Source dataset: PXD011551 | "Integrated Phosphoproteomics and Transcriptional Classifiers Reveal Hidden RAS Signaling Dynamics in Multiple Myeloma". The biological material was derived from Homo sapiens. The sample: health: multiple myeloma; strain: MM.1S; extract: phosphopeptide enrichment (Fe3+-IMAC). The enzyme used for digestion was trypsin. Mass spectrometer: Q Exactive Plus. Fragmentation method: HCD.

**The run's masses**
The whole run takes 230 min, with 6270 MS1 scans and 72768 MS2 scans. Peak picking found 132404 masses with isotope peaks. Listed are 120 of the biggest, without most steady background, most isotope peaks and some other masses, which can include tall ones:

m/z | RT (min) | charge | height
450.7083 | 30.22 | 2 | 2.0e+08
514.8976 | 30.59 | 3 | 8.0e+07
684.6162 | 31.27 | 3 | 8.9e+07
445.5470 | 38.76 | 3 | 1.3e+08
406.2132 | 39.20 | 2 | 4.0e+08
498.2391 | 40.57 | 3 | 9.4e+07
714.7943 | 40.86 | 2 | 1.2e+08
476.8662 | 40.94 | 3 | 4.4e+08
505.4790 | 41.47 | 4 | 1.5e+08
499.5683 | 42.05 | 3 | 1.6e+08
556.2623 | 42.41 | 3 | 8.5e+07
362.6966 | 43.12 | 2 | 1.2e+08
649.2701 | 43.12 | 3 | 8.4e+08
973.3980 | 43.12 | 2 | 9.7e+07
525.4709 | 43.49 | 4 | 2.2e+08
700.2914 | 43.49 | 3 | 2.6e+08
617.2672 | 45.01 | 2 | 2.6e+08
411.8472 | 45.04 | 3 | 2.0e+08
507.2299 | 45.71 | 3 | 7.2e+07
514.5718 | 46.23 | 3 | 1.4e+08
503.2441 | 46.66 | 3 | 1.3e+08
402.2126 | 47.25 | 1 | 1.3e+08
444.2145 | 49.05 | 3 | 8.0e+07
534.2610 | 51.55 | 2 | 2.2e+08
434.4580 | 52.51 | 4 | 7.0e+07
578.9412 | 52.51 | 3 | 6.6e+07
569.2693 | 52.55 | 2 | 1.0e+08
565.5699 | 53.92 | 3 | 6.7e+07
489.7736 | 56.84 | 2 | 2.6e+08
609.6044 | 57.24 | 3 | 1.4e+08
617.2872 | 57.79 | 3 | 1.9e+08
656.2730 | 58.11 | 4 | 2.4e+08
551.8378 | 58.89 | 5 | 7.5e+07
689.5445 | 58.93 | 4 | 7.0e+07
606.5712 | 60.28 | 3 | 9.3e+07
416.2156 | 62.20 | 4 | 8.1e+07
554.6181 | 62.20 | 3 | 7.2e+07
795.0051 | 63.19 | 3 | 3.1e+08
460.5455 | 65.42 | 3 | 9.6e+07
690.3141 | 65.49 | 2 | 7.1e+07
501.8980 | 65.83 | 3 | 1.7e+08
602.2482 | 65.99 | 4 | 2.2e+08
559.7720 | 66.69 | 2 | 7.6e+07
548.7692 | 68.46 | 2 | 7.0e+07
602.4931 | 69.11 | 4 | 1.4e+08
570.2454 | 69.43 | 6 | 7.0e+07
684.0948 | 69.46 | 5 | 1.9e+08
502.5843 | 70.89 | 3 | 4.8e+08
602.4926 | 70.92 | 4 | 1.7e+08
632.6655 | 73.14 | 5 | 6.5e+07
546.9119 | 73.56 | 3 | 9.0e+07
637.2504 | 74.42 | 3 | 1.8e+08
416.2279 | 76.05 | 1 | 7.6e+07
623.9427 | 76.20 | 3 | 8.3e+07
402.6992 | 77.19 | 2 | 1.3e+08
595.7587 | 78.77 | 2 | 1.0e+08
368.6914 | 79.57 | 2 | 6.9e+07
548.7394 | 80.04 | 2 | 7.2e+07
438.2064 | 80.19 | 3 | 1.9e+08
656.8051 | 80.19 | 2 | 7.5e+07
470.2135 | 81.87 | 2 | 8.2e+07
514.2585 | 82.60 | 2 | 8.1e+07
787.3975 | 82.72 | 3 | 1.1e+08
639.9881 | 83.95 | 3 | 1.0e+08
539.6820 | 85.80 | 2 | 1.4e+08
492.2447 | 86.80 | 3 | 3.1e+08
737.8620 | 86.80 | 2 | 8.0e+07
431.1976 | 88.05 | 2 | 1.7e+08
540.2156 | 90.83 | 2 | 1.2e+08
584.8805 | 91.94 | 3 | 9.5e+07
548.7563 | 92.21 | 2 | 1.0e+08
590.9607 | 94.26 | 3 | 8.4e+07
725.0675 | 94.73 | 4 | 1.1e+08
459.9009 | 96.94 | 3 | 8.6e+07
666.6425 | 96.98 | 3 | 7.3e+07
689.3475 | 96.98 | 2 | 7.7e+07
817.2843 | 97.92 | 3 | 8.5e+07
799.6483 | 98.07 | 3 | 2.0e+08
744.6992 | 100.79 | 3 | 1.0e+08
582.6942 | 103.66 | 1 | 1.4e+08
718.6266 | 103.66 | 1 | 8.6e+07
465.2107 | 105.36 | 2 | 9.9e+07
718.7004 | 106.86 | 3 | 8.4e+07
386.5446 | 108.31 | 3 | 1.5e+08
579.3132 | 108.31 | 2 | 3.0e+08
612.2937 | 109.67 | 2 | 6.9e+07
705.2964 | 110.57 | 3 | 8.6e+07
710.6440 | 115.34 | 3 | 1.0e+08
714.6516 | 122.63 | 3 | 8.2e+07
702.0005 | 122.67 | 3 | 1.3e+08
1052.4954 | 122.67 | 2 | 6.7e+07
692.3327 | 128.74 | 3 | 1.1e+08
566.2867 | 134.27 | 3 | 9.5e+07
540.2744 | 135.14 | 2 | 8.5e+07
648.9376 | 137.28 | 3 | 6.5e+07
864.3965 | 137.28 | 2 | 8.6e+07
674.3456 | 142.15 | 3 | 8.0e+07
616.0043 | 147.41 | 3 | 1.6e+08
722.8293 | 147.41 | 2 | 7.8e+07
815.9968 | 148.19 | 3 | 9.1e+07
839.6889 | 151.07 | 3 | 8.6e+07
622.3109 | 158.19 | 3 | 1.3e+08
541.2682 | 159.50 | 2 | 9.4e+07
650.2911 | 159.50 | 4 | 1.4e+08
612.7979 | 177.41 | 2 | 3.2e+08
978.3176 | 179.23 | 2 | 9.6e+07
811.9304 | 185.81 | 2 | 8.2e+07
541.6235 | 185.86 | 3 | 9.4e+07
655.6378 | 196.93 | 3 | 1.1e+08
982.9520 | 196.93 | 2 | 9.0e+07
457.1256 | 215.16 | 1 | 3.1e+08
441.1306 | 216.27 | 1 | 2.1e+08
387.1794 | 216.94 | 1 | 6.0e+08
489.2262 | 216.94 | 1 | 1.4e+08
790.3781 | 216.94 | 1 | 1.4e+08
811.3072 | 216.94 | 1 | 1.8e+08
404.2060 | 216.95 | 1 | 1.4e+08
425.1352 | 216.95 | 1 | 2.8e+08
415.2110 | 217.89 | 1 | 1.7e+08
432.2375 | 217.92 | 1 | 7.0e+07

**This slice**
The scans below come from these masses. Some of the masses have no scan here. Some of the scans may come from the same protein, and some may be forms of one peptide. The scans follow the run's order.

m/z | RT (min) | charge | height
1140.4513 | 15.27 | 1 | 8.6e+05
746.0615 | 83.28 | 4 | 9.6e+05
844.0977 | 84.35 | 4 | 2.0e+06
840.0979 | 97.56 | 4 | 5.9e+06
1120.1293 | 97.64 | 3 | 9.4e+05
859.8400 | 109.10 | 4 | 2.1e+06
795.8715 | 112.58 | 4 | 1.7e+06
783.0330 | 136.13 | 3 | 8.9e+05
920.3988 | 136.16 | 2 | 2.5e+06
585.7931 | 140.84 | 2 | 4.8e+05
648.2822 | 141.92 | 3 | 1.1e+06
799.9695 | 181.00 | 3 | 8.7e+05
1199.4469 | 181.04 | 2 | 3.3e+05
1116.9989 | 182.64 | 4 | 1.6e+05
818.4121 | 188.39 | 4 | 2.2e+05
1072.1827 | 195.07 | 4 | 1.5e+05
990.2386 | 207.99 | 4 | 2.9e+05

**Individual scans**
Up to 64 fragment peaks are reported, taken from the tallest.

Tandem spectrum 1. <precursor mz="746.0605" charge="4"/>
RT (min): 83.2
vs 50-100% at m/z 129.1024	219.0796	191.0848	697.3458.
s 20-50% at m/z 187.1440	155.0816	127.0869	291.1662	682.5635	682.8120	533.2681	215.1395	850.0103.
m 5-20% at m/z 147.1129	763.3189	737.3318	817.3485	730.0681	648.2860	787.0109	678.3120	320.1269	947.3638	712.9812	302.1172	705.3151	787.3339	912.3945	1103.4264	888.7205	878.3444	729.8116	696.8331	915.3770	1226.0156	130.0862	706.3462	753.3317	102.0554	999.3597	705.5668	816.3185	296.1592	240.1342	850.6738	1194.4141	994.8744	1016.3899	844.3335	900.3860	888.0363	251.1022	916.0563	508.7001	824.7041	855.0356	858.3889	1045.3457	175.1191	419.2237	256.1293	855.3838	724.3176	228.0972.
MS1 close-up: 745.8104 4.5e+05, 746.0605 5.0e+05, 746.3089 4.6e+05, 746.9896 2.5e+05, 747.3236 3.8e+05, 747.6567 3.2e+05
Top candidate: M[+15.9949]ATLTSGGEKPNKDLESC[+57.0215]S[+79.9663]DDDNQGSK isolated at M+1 [90%]
Source protein: G patch domain-containing protein 4 (GPATCH4, Q5T3I0)
Fragment matches:
129.1024,y1-H2O
219.0796,b2
191.0848,a2
697.3458,internal PNKDLE
155.0816,b2-CH4SO
291.1662,y3
533.2681,y5
850.0103,y23 3+
147.1129,y1
763.3189,y7
730.0681,p-CH4SO 4+ isotope
648.2860,y6
678.3120,b7
320.1269,b3
947.3638,y9-H3PO4
302.1172,b3-H2O
878.3444,y8
729.8116,p-CH4SO 4+
130.0862,y1-NH3
102.0554,immonium E
816.3185,y22 3+
994.8744,y17 2+
1045.3457,y9
419.2237,y4
256.1293,b3-CH4SO

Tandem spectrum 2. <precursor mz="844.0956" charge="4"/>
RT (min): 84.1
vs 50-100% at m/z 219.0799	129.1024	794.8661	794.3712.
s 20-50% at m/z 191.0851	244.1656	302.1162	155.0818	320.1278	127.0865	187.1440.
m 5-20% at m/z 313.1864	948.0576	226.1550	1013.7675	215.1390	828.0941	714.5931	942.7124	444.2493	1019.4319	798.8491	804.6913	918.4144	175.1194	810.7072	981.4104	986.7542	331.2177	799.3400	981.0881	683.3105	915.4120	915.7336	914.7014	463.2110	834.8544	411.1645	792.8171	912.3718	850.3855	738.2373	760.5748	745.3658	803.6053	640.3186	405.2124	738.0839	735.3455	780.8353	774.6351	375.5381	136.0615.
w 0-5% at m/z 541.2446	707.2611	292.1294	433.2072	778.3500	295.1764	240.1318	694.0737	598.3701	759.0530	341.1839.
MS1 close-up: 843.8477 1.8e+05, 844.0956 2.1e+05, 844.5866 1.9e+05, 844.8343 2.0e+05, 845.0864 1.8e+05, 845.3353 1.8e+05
Top candidate: M[+15.9949]ATLTSGGEKPNKDLES[+79.9663]C[+57.0215]SDDDNQGSKS[+79.9663]PK isolated at M+1 [25%] or M[+15.9949]ATLTSGGEKPNKDLESC[+57.0215]S[+79.9663]DDDNQGSKS[+79.9663]PK isolated at M+1 [25%] or M[+15.9949]ATLTS[+79.9663]GGEKPNKDLESC[+57.0215]SDDDNQGSKS[+79.9663]PK isolated at M+1 [15%] or M[+15.9949]ATLTSGGEKPN[+0.9840]KDLES[+79.9663]C[+57.0215]SDDDNQGSKS[+79.9663]PK [10%] or anything else [25%]
Source protein: G patch domain-containing protein 4 (GPATCH4, Q5T3I0), if the peptide is right
Fragment matches, taking the likeliest candidate:
219.0799,b2
129.1024,y1-H2O
191.0851,a2
244.1656,y2
302.1162,b3-H2O
155.0818,b2-CH4SO
320.1278,b3
313.1864,y3-H3PO4
226.1550,y2-H2O
683.3105,y6
463.2110,y8 2+
411.1645,y3
292.1294,a3
433.2072,b4

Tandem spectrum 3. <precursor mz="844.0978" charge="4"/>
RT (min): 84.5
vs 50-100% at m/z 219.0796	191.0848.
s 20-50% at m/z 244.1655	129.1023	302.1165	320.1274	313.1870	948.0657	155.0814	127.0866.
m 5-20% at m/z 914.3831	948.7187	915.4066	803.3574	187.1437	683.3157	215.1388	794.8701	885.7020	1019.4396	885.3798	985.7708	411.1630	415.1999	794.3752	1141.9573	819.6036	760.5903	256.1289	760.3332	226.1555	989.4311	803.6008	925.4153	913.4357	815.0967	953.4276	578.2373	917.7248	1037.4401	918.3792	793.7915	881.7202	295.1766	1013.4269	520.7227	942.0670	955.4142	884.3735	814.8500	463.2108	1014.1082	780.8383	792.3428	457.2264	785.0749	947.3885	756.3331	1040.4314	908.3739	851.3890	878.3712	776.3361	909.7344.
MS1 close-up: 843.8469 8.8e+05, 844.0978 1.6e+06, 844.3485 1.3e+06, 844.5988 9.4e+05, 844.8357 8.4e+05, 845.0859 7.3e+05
Top candidate: M[+15.9949]ATLTSGGEKPNKDLES[+79.9663]C[+57.0215]SDDDNQGSKS[+79.9663]PK isolated at M+1 [50%] or M[+15.9949]ATLTSGGEKPNKDLESC[+57.0215]S[+79.9663]DDDNQGSKS[+79.9663]PK isolated at M+1 [40%] or anything else [10%]
Source protein: G patch domain-containing protein 4 (GPATCH4, Q5T3I0)
Fragment matches, taking the likeliest candidate:
219.0796,b2
191.0848,a2
244.1655,y2
129.1023,y1-H2O
302.1165,b3-H2O
320.1274,b3
313.1870,y3-H3PO4
155.0814,b2-CH4SO
187.1437,internal TL-CO
683.3157,y6
215.1388,internal TL
411.1630,y3
415.1999,b4-H2O
1141.9573,y20-H3PO4 2+
256.1289,b3-CH4SO
226.1555,y2-H2O
925.4153,y8
578.2373,y10 2+
793.7915,y14-H3PO4 2+
520.7227,y9 2+
463.2108,y8 2+
1040.4314,y9

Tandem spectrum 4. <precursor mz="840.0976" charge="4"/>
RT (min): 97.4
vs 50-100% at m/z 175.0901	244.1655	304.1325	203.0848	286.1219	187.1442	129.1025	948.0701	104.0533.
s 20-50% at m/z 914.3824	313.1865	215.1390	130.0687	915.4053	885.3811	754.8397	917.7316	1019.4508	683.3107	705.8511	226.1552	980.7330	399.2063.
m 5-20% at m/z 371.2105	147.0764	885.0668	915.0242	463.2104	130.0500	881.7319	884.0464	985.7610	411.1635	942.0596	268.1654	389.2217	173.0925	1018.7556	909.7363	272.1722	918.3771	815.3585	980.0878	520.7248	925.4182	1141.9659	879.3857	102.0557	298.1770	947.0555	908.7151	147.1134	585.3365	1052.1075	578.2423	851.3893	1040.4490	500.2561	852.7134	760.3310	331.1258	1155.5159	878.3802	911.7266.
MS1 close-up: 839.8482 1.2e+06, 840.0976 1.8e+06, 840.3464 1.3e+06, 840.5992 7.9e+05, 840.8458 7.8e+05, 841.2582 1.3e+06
Top candidate: MATLTSGGEKPNKDLES[+79.9663]C[+57.0215]SDDDNQGSKS[+79.9663]PK isolated at M+1 [45%] or MATLTSGGEKPNKDLESC[+57.0215]S[+79.9663]DDDNQGSKS[+79.9663]PK isolated at M+1 [35%] or anything else [20%]
Source protein: G patch domain-containing protein 4 (GPATCH4, Q5T3I0), if the peptide is right
Fragment matches, taking the likeliest candidate:
175.0901,a2
244.1655,y2
304.1325,b3
203.0848,b2
286.1219,b3-H2O
187.1442,internal TL-CO
129.1025,y1-H2O
104.0533,immonium M
313.1865,y3-H3PO4
215.1390,internal TL
683.3107,y6
226.1552,y2-H2O
980.7330,y26 3+
399.2063,b4-H2O
463.2104,y8 2+
411.1635,y3
173.0925,internal AT
815.3585,p-H3PO4 4+
520.7248,y9 2+
925.4182,y8
1141.9659,y20-H3PO4 2+
102.0557,immonium E
947.0555,y25 3+
147.1134,y1
585.3365,y6-H3PO4
1052.1075,y28 3+
578.2423,y10 2+
1040.4490,y9
500.2561,b5-H2O
331.1258,internal SGGE

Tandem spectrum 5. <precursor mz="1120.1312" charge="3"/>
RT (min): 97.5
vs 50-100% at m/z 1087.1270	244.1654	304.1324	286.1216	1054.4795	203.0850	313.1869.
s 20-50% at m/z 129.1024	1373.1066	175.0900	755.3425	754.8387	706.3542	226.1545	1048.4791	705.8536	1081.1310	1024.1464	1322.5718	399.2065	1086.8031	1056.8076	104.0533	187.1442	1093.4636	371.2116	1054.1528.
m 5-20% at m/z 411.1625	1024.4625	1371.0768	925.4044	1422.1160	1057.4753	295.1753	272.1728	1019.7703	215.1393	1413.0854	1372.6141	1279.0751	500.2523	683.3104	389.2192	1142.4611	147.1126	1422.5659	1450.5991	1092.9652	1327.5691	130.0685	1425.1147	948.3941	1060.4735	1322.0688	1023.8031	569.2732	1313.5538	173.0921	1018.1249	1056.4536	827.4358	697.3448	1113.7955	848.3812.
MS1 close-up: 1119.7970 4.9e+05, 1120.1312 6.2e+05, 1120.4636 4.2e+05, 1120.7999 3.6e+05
Top candidate: MATLTSGGEKPNKDLES[+79.9663]C[+57.0215]SDDDNQGSKS[+79.9663]PK isolated at M+2 [50%] or MATLTSGGEKPNKDLESC[+57.0215]S[+79.9663]DDDNQGSKS[+79.9663]PK isolated at M+2 [40%]
Source protein: G patch domain-containing protein 4 (GPATCH4, Q5T3I0)
Fragment matches, taking the likeliest candidate:
244.1654,y2
304.1324,b3
286.1216,b3-H2O
203.0850,b2
313.1869,y3-H3PO4
129.1024,y1-H2O
175.0900,a2
226.1545,y2-H2O
399.2065,b4-H2O
1086.8031,p-H3PO4 3+
104.0533,immonium M
187.1442,internal TL-CO
411.1625,y3
1371.0768,y25-H3PO4 2+
925.4044,y8
215.1393,internal TL
500.2523,b5-H2O
683.3104,y6
147.1126,y1
173.0921,internal AT
827.4358,y8-H3PO4
848.3812,b9

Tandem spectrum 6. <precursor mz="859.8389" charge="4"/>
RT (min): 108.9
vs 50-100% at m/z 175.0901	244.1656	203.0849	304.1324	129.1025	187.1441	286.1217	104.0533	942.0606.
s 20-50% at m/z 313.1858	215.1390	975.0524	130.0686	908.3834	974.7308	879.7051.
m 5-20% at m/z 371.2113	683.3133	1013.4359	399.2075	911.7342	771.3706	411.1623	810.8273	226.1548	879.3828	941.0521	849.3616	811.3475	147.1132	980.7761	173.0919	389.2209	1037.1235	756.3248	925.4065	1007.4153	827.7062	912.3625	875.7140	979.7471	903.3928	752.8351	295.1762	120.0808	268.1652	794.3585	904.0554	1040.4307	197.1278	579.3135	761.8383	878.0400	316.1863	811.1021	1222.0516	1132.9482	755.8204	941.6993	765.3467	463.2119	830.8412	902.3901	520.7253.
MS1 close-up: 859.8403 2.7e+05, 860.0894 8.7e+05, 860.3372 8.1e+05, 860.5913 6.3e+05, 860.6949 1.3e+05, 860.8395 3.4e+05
Top candidate: MATLTS[+79.9663]GGEKPNKDLES[+79.9663]C[+57.0215]SDDDNQGSKS[+79.9663]PK [30%] or MATLTSGGEKPNKDLES[+79.9663]C[+57.0215]S[+79.9663]DDDNQGSKS[+79.9663]PK [25%] or MATLTS[+79.9663]GGEKPNKDLESC[+57.0215]S[+79.9663]DDDNQGSKS[+79.9663]PK [20%] or MATLT[+79.9663]SGGEKPNKDLES[+79.9663]C[+57.0215]SDDDNQGSKS[+79.9663]PK [5%] or anything else [20%]
Source protein: G patch domain-containing protein 4 (GPATCH4, Q5T3I0), if the peptide is right
Fragment matches, taking the likeliest candidate:
175.0901,a2
244.1656,y2
203.0849,b2
304.1324,b3
129.1025,y1-H2O
187.1441,internal TL-CO
286.1217,b3-H2O
104.0533,immonium M
313.1858,y3-H3PO4
215.1390,internal TL
908.3834,y8-NH3
683.3133,y6
399.2075,b4-H2O
411.1623,y3
226.1548,y2-H2O
147.1132,y1
173.0919,internal AT
925.4065,y8
1040.4307,y9
197.1278,internal TL-H2O
316.1863,internal TLT
463.2119,y8 2+
520.7253,y9 2+

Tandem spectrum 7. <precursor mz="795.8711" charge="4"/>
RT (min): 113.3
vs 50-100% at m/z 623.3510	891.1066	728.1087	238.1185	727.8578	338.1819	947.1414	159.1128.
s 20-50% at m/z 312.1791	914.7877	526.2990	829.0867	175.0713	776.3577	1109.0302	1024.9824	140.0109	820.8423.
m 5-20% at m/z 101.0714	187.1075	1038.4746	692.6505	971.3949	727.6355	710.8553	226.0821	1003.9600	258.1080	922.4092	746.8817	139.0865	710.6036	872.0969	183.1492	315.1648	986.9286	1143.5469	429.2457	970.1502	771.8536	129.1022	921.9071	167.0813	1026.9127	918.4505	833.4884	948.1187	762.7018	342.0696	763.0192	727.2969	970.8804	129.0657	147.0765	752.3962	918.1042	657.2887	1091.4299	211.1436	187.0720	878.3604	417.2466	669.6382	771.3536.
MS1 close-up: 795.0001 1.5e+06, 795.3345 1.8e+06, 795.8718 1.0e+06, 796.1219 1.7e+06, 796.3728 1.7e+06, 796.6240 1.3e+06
Top candidate: SSS[+79.9663]PAGETEGDREPQARPGEGTAPLPPPGQK [80%] or anything else [20%]
Source protein: Death-inducer obliterator 1 (DIDO1, Q9BTC0), if the peptide is right
Fragment matches:
623.3510,y6
891.1066,y26 3+
947.1414,y28 3+
312.1791,y6 2+
914.7877,y27 3+
526.2990,y5
829.0867,y24 3+
175.0713,b2
101.0714,immonium Q
710.8553,y28 4+ isotope
258.1080,internal AGE
710.6036,y28 4+
872.0969,y25 3+
315.1648,y3-NH3
429.2457,y4
129.1022,y1-H2O
833.4884,y8
342.0696,b3
147.0765,a2
752.3962,y22 3+
417.2466,y8 2+

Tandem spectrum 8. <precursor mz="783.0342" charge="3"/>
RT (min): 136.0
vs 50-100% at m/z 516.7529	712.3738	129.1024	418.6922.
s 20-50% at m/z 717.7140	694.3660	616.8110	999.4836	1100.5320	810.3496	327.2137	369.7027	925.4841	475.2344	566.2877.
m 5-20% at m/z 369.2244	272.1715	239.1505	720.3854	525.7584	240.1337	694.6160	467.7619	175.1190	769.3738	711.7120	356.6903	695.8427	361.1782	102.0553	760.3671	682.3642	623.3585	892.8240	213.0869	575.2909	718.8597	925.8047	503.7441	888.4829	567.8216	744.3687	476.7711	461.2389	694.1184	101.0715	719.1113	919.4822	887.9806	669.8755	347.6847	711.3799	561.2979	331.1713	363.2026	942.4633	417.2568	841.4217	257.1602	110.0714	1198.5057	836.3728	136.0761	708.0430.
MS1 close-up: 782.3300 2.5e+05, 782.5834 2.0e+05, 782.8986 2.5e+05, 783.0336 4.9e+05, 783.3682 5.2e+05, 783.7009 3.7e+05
Top candidate: RRS[+79.9663]IQDLTVTGTEPGQVSS[+79.9663]R [65%] or RRS[+79.9663]IQDLTVTGTEPGQVS[+79.9663]SR [35%]
Source protein: Mitogen-activated protein kinase kinase kinase 7 (MAP3K7, O43318)
Fragment matches, taking the likeliest candidate:
516.7529,b8-H2O 2+
712.3738,y7-H3PO4
418.6922,b6 2+
616.8110,b10-H2O 2+
999.4836,y10-H3PO4
1100.5320,y11-H3PO4
810.3496,y7
369.7027,b6-H3PO4 2+
475.2344,b7 2+
566.2877,b9-H2O 2+
720.3854,b13-H3PO4 2+
525.7584,b8 2+
175.1190,y1
769.3738,b13 2+
356.6903,y7-H3PO4 2+
695.8427,b12-H2O 2+
361.1782,b5 2+
102.0553,immonium E
760.3671,b13-H2O 2+
575.2909,b9 2+
476.7711,b8-H3PO4 2+
101.0715,immonium Q
331.1713,y3-H3PO4
942.4633,y9-H3PO4
841.4217,y8-H3PO4
1198.5057,y11
836.3728,b6

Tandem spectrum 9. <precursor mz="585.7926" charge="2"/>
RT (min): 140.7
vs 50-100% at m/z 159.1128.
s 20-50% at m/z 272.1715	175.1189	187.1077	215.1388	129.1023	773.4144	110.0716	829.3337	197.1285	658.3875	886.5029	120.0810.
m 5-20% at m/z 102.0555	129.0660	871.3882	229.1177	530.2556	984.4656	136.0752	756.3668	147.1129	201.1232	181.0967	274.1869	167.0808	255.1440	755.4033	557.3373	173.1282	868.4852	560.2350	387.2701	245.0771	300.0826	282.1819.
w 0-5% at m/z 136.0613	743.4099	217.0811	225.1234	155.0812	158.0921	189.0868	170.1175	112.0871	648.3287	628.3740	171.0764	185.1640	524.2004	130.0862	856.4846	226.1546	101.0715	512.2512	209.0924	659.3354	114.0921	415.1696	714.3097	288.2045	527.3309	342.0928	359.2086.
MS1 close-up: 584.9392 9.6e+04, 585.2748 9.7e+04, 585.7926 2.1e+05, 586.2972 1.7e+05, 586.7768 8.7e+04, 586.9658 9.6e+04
Top candidate: SVIDTS[+79.9663]TIVR [65%] or SVIDTST[+79.9663]IVR [20%] or SVIDT[+79.9663]STIVR [15%]
Source protein: Striatin (STRN, O43815)
Fragment matches, taking the likeliest candidate:
159.1128,a2
175.1189,y1
187.1077,b2
215.1388,internal TI
773.4144,y7-H3PO4
197.1285,internal TI-H2O
658.3875,y6-H3PO4
886.5029,y8-H3PO4
871.3882,y7
229.1177,internal ID
984.4656,y8
756.3668,y6
201.1232,internal ID-CO
274.1869,y2
557.3373,y5-H3PO4
387.2701,y3
282.1819,b3-H2O
217.0811,internal DT
158.0921,y1-NH3
189.0868,internal DT-CO
112.0871,immonium R-NH3

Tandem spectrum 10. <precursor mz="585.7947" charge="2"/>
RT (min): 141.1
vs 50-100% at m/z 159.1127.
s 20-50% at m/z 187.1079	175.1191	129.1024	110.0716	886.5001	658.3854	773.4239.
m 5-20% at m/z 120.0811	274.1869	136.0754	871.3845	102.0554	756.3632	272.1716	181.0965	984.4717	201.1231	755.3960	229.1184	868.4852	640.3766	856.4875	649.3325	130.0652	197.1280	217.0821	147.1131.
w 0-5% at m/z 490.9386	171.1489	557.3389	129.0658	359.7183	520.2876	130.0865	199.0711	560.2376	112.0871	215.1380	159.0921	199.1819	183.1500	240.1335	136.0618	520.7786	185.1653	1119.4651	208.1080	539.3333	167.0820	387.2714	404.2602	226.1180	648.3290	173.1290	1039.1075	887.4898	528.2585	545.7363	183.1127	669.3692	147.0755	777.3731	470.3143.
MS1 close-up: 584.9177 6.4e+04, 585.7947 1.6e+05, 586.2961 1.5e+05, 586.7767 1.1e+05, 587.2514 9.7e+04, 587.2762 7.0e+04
Top candidate: SVIDTS[+79.9663]TIVR [50%] or SVIDTST[+79.9663]IVR [40%] or SVIDT[+79.9663]STIVR [10%]
Source protein: Striatin (STRN, O43815)
Fragment matches, taking the likeliest candidate:
159.1127,a2
187.1079,b2
175.1191,y1
886.5001,y8-H3PO4
658.3854,y6-H3PO4
773.4239,y7-H3PO4
274.1869,y2
871.3845,y7
756.3632,y6
984.4717,y8
201.1231,internal ID-CO
229.1184,internal ID
197.1280,internal TI-H2O
217.0821,internal DT
557.3389,y5-H3PO4
199.0711,internal DT-H2O
112.0871,immonium R-NH3
215.1380,internal TI
387.2714,y3
470.3143,y4-H2O

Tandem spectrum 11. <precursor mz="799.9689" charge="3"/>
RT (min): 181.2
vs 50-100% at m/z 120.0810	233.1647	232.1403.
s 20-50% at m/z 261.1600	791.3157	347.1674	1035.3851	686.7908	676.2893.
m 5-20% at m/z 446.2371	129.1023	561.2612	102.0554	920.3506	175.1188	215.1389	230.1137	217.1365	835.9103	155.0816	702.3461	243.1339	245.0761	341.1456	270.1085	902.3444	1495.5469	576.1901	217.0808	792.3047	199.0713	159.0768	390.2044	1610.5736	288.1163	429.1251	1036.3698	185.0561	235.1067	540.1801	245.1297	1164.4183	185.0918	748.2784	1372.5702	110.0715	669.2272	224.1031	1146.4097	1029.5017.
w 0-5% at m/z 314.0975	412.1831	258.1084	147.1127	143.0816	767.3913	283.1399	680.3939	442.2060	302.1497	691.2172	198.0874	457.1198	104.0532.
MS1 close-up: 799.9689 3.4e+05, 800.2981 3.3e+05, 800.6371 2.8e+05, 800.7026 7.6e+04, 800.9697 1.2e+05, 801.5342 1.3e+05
Top candidate: FLESAAADFS[+79.9663]DEDEDDDVDGR [95%]
Source protein: Striatin (STRN, O43815)
Fragment matches:
120.0810,immonium F
233.1647,a2
232.1403,y2
261.1600,b2
791.3157,y7
347.1674,y3
1035.3851,y9
676.2893,y6
446.2371,y4
561.2612,y5
102.0554,immonium E
920.3506,y8
175.1188,y1
215.1389,internal LE-CO
230.1137,internal SAA
243.1339,internal LE
245.0761,internal DE
270.1085,internal ESA-H2O
902.3444,y8-H2O
1495.5469,y13-H3PO4
217.0808,internal ES
199.0713,internal ES-H2O
159.0768,internal SA
390.2044,b3
1610.5736,y14-H3PO4
288.1163,internal ESA
1164.4183,y10
748.2784,y13-H3PO4 2+
1146.4097,y10-H2O
258.1084,internal AAD
143.0816,internal AA

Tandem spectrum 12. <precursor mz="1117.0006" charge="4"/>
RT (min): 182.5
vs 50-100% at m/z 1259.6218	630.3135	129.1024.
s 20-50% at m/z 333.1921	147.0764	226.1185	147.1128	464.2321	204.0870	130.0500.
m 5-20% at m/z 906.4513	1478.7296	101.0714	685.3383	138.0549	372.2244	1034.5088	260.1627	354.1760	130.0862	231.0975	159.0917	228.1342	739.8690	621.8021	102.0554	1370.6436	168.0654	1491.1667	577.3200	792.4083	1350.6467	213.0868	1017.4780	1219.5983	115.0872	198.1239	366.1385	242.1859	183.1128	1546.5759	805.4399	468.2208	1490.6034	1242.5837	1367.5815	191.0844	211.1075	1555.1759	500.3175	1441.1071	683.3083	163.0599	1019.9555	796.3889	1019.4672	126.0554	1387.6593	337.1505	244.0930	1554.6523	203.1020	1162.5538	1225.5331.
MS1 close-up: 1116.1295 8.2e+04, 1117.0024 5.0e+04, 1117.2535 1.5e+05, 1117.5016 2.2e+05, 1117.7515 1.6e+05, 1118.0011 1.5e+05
Top candidate: LKYGTELNQGDMKPPSYDS[+79.9663]DEGNETEVQPQQNSQLMWK [40%] or LKYGTELNQGDMKPPS[+79.9663]YDSDEGNETEVQPQQNSQLMWK [30%] or LKYGTELNQGDMKPPSYDSDEGNET[+79.9663]EVQPQQNSQLMWK [15%] or anything else [15%]
Source protein: Striatin (STRN, O43815)
Fragment matches, taking the likeliest candidate:
1259.6218,y10
630.3135,y10 2+
129.1024,y1-H2O
333.1921,y2
226.1185,internal QP
147.1128,y1
464.2321,y3
906.4513,y7
1478.7296,b13
101.0714,immonium Q
685.3383,y11-H2O 2+
1034.5088,y8
354.1760,internal QPQ
130.0862,y1-NH3
231.0975,internal TE
159.0917,immonium W
228.1342,internal LN
739.8690,b13 2+
621.8021,y10-NH3 2+
102.0554,immonium E
1370.6436,y11-NH3
577.3200,y4
792.4083,y6
1350.6467,b12
213.0868,internal TE-H2O
1017.4780,y8-NH3
1219.5983,b11
198.1239,internal QP-CO
242.1859,b2
805.4399,b7
468.2208,internal PQQN
1242.5837,y10-NH3
683.3083,internal PQQNSQ
244.0930,internal NE
203.1020,internal TE-CO

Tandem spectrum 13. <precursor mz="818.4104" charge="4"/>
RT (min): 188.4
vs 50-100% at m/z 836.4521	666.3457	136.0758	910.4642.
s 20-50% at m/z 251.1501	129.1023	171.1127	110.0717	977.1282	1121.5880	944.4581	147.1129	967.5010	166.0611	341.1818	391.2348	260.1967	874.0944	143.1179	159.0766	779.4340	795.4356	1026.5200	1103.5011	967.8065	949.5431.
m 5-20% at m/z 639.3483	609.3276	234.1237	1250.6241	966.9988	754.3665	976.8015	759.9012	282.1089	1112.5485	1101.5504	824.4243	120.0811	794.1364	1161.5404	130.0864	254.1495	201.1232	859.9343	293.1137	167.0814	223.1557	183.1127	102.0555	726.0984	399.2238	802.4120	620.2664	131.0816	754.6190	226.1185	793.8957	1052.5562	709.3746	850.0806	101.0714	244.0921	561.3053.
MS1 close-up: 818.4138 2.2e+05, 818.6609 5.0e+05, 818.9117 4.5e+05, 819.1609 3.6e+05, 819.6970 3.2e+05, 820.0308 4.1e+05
Top candidate: LGLDQKAS[+79.9663]PQTPGKENIYEGDLGLGGYELK [75%] or LGLDQKASPQT[+79.9663]PGKENIYEGDLGLGGYELK [10%]
Source protein: Sodium/hydrogen exchanger 9 (SLC9A9, Q8IVB4)
Fragment matches, taking the likeliest candidate:
836.4521,y8
666.3457,y6
136.0758,immonium Y
129.1023,y1-H2O
171.1127,b2
1121.5880,y11
147.1129,y1
260.1967,y2
143.1179,a2
779.4340,y7
795.4356,b8-H3PO4
1026.5200,y19 2+
949.5431,y9
639.3483,internal PGKENI
609.3276,y5
1250.6241,y12
1112.5485,b21-H3PO4 2+
1161.5404,b21 2+
130.0864,y1-NH3
293.1137,internal YE
102.0555,immonium E
399.2238,b4
226.1185,internal PQ
101.0714,immonium Q
244.0921,internal DQ

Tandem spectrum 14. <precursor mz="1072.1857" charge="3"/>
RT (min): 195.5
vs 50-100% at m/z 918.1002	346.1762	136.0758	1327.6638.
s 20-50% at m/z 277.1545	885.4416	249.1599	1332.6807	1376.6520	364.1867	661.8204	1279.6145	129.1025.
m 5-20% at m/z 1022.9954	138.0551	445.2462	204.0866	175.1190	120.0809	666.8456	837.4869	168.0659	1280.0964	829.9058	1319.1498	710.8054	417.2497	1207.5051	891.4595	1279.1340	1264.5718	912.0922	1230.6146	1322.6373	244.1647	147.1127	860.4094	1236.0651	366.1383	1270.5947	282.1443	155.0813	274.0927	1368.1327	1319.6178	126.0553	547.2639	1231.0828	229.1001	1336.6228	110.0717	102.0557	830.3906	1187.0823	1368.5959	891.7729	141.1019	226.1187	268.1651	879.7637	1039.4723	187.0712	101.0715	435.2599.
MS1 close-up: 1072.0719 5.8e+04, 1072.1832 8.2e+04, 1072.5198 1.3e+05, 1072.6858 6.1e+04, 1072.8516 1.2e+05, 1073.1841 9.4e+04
Top candidate: YLSVPPSPNISTSESRS[+79.9663]PPEGDTTLFLSR [40%] or YLSVPPSPNISTSES[+79.9663]RSPPEGDTTLFLSR [15%] or YLSVPPSPNIS[+79.9663]TSESRSPPEGDTTLFLSR [10%] or YLSVPPSPNISTS[+79.9663]ESRSPPEGDTTLFLSR [10%] or anything else [25%]
Source protein: Death-inducer obliterator 1 (DIDO1, Q9BTC0), if the peptide is right
Fragment matches, taking the likeliest candidate:
346.1762,b3-H2O
136.0758,immonium Y
1327.6638,y25-H3PO4 2+
277.1545,b2
249.1599,a2
1332.6807,y12
1376.6520,y25 2+
364.1867,b3
445.2462,b4-H2O
175.1190,y1
120.0809,immonium F
666.8456,y12 2+
837.4869,y7
1279.1340,y24-H3PO4 2+
1230.6146,y23-H3PO4 2+
1236.0651,y22 2+
1270.5947,y23-H2O 2+
282.1443,internal PPS
1368.1327,y25-NH3 2+
1319.6178,y24-NH3 2+
102.0557,immonium E
1187.0823,y22-H3PO4 2+
187.0712,internal EG

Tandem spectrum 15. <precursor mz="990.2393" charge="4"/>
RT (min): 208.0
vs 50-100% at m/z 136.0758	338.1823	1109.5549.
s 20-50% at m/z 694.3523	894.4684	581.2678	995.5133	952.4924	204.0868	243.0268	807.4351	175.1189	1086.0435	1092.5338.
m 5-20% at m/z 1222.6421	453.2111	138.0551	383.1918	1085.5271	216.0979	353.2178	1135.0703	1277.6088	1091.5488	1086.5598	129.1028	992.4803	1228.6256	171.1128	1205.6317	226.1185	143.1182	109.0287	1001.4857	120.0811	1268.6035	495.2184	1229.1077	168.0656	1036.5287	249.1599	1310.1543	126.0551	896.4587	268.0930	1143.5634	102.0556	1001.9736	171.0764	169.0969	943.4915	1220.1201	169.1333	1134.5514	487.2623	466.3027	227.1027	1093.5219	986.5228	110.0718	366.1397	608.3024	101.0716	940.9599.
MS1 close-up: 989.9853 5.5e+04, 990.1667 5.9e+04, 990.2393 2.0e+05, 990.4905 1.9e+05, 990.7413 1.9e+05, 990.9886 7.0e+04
Top candidate: GILS[+79.9663]LPHQAS[+79.9663]PVSRTPSLPAVDTSYINTSLIQDYR isolated at M+1 [50%] or GILSLPHQAS[+79.9663]PVSRT[+79.9663]PSLPAVDTSYINTSLIQDYR isolated at M+1 [20%] or GILS[+79.9663]LPHQASPVSRT[+79.9663]PSLPAVDTSYINTSLIQDYR isolated at M+1 [10%] or GILSLPHQAS[+79.9663]PVS[+79.9663]RTPSLPAVDTSYINTSLIQDYR isolated at M+1 [10%] or anything else [10%]
Source protein: E3 SUMO-protein ligase PIAS1 (PIAS1, O75925)
Fragment matches, taking the likeliest candidate:
136.0758,immonium Y
338.1823,y2
1109.5549,y9
694.3523,y5
894.4684,y7
581.2678,y4
995.5133,y8
952.4924,b18-H3PO4 2+
807.4351,y6
175.1189,y1
1092.5338,y9-NH3
1222.6421,y10
453.2111,y3
383.1918,internal PAVD
1085.5271,b20 2+
216.0979,internal NT
353.2178,b4-H3PO4
1135.0703,b21 2+
1277.6088,b24-H2O 2+
1091.5488,y9-H2O
992.4803,b18-H2O 2+
171.1128,b2
143.1182,a2
1001.4857,b18 2+
1036.5287,b20-H3PO4 2+
169.0969,internal PA
466.3027,b5-H3PO4
110.0718,immonium H
101.0716,immonium Q

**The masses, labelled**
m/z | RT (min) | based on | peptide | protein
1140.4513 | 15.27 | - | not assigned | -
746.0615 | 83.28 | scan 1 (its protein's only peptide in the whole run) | M[+15.9949]ATLTSGGEKPNKDLESC[+57.0215]S[+79.9663]DDDNQGSK isolated at M+1 | GPATCH4 (rests on one peptide)
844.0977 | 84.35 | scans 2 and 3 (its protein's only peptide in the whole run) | M[+15.9949]ATLTSGGEKPNKDLES[+79.9663]C[+57.0215]SDDDNQGSKS[+79.9663]PK isolated at M+1 (site uncertain) | GPATCH4 (rests on one peptide)
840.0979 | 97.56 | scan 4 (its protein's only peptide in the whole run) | MATLTSGGEKPNKDLES[+79.9663]C[+57.0215]SDDDNQGSKS[+79.9663]PK isolated at M+1 (only a guess) | GPATCH4, if the peptide is right (rests on one peptide)
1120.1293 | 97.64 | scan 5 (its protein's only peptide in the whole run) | MATLTSGGEKPNKDLES[+79.9663]C[+57.0215]SDDDNQGSKS[+79.9663]PK isolated at M+2 (site uncertain) | GPATCH4 (rests on one peptide)
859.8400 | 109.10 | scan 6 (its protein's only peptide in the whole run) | MATLTS[+79.9663]GGEKPNKDLES[+79.9663]C[+57.0215]SDDDNQGSKS[+79.9663]PK (only a guess) | GPATCH4, if the peptide is right (rests on one peptide)
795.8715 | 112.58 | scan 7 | SSS[+79.9663]PAGETEGDREPQARPGEGTAPLPPPGQK (uncertain) | DIDO1, if the peptide is right
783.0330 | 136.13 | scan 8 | RRS[+79.9663]IQDLTVTGTEPGQVSS[+79.9663]R (site uncertain) | MAP3K7
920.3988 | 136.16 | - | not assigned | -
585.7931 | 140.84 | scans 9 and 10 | SVIDTS[+79.9663]TIVR (site uncertain) | STRN
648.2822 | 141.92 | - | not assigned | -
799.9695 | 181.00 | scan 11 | FLESAAADFS[+79.9663]DEDEDDDVDGR | STRN
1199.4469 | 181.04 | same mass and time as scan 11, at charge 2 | FLESAAADFS[+79.9663]DEDEDDDVDGR | STRN
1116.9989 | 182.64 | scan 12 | LKYGTELNQGDMKPPSYDS[+79.9663]DEGNETEVQPQQNSQLMWK (site uncertain) | STRN
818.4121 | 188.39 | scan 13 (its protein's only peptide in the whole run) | LGLDQKAS[+79.9663]PQTPGKENIYEGDLGLGGYELK (site uncertain) | SLC9A9 (rests on one peptide)
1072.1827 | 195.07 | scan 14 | YLSVPPSPNISTSESRS[+79.9663]PPEGDTTLFLSR (only a guess) | DIDO1, if the peptide is right
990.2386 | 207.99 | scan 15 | GILS[+79.9663]LPHQAS[+79.9663]PVSRTPSLPAVDTSYINTSLIQDYR isolated at M+1 (site uncertain) | PIAS1

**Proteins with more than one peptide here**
- Scans 1, 3 and 5: 2 peptides of G patch domain-containing protein 4 (GPATCH4, Q5T3I0). These scans cover residues 112-141 of its 446 residues. Scans 2, 4 and 6 may belong here too.
- Scans 9, 10, 11 and 12: 3 peptides of Striatin (STRN, O43815). These scans cover residues 119-156, 236-256 and 259-268 of its 780 residues.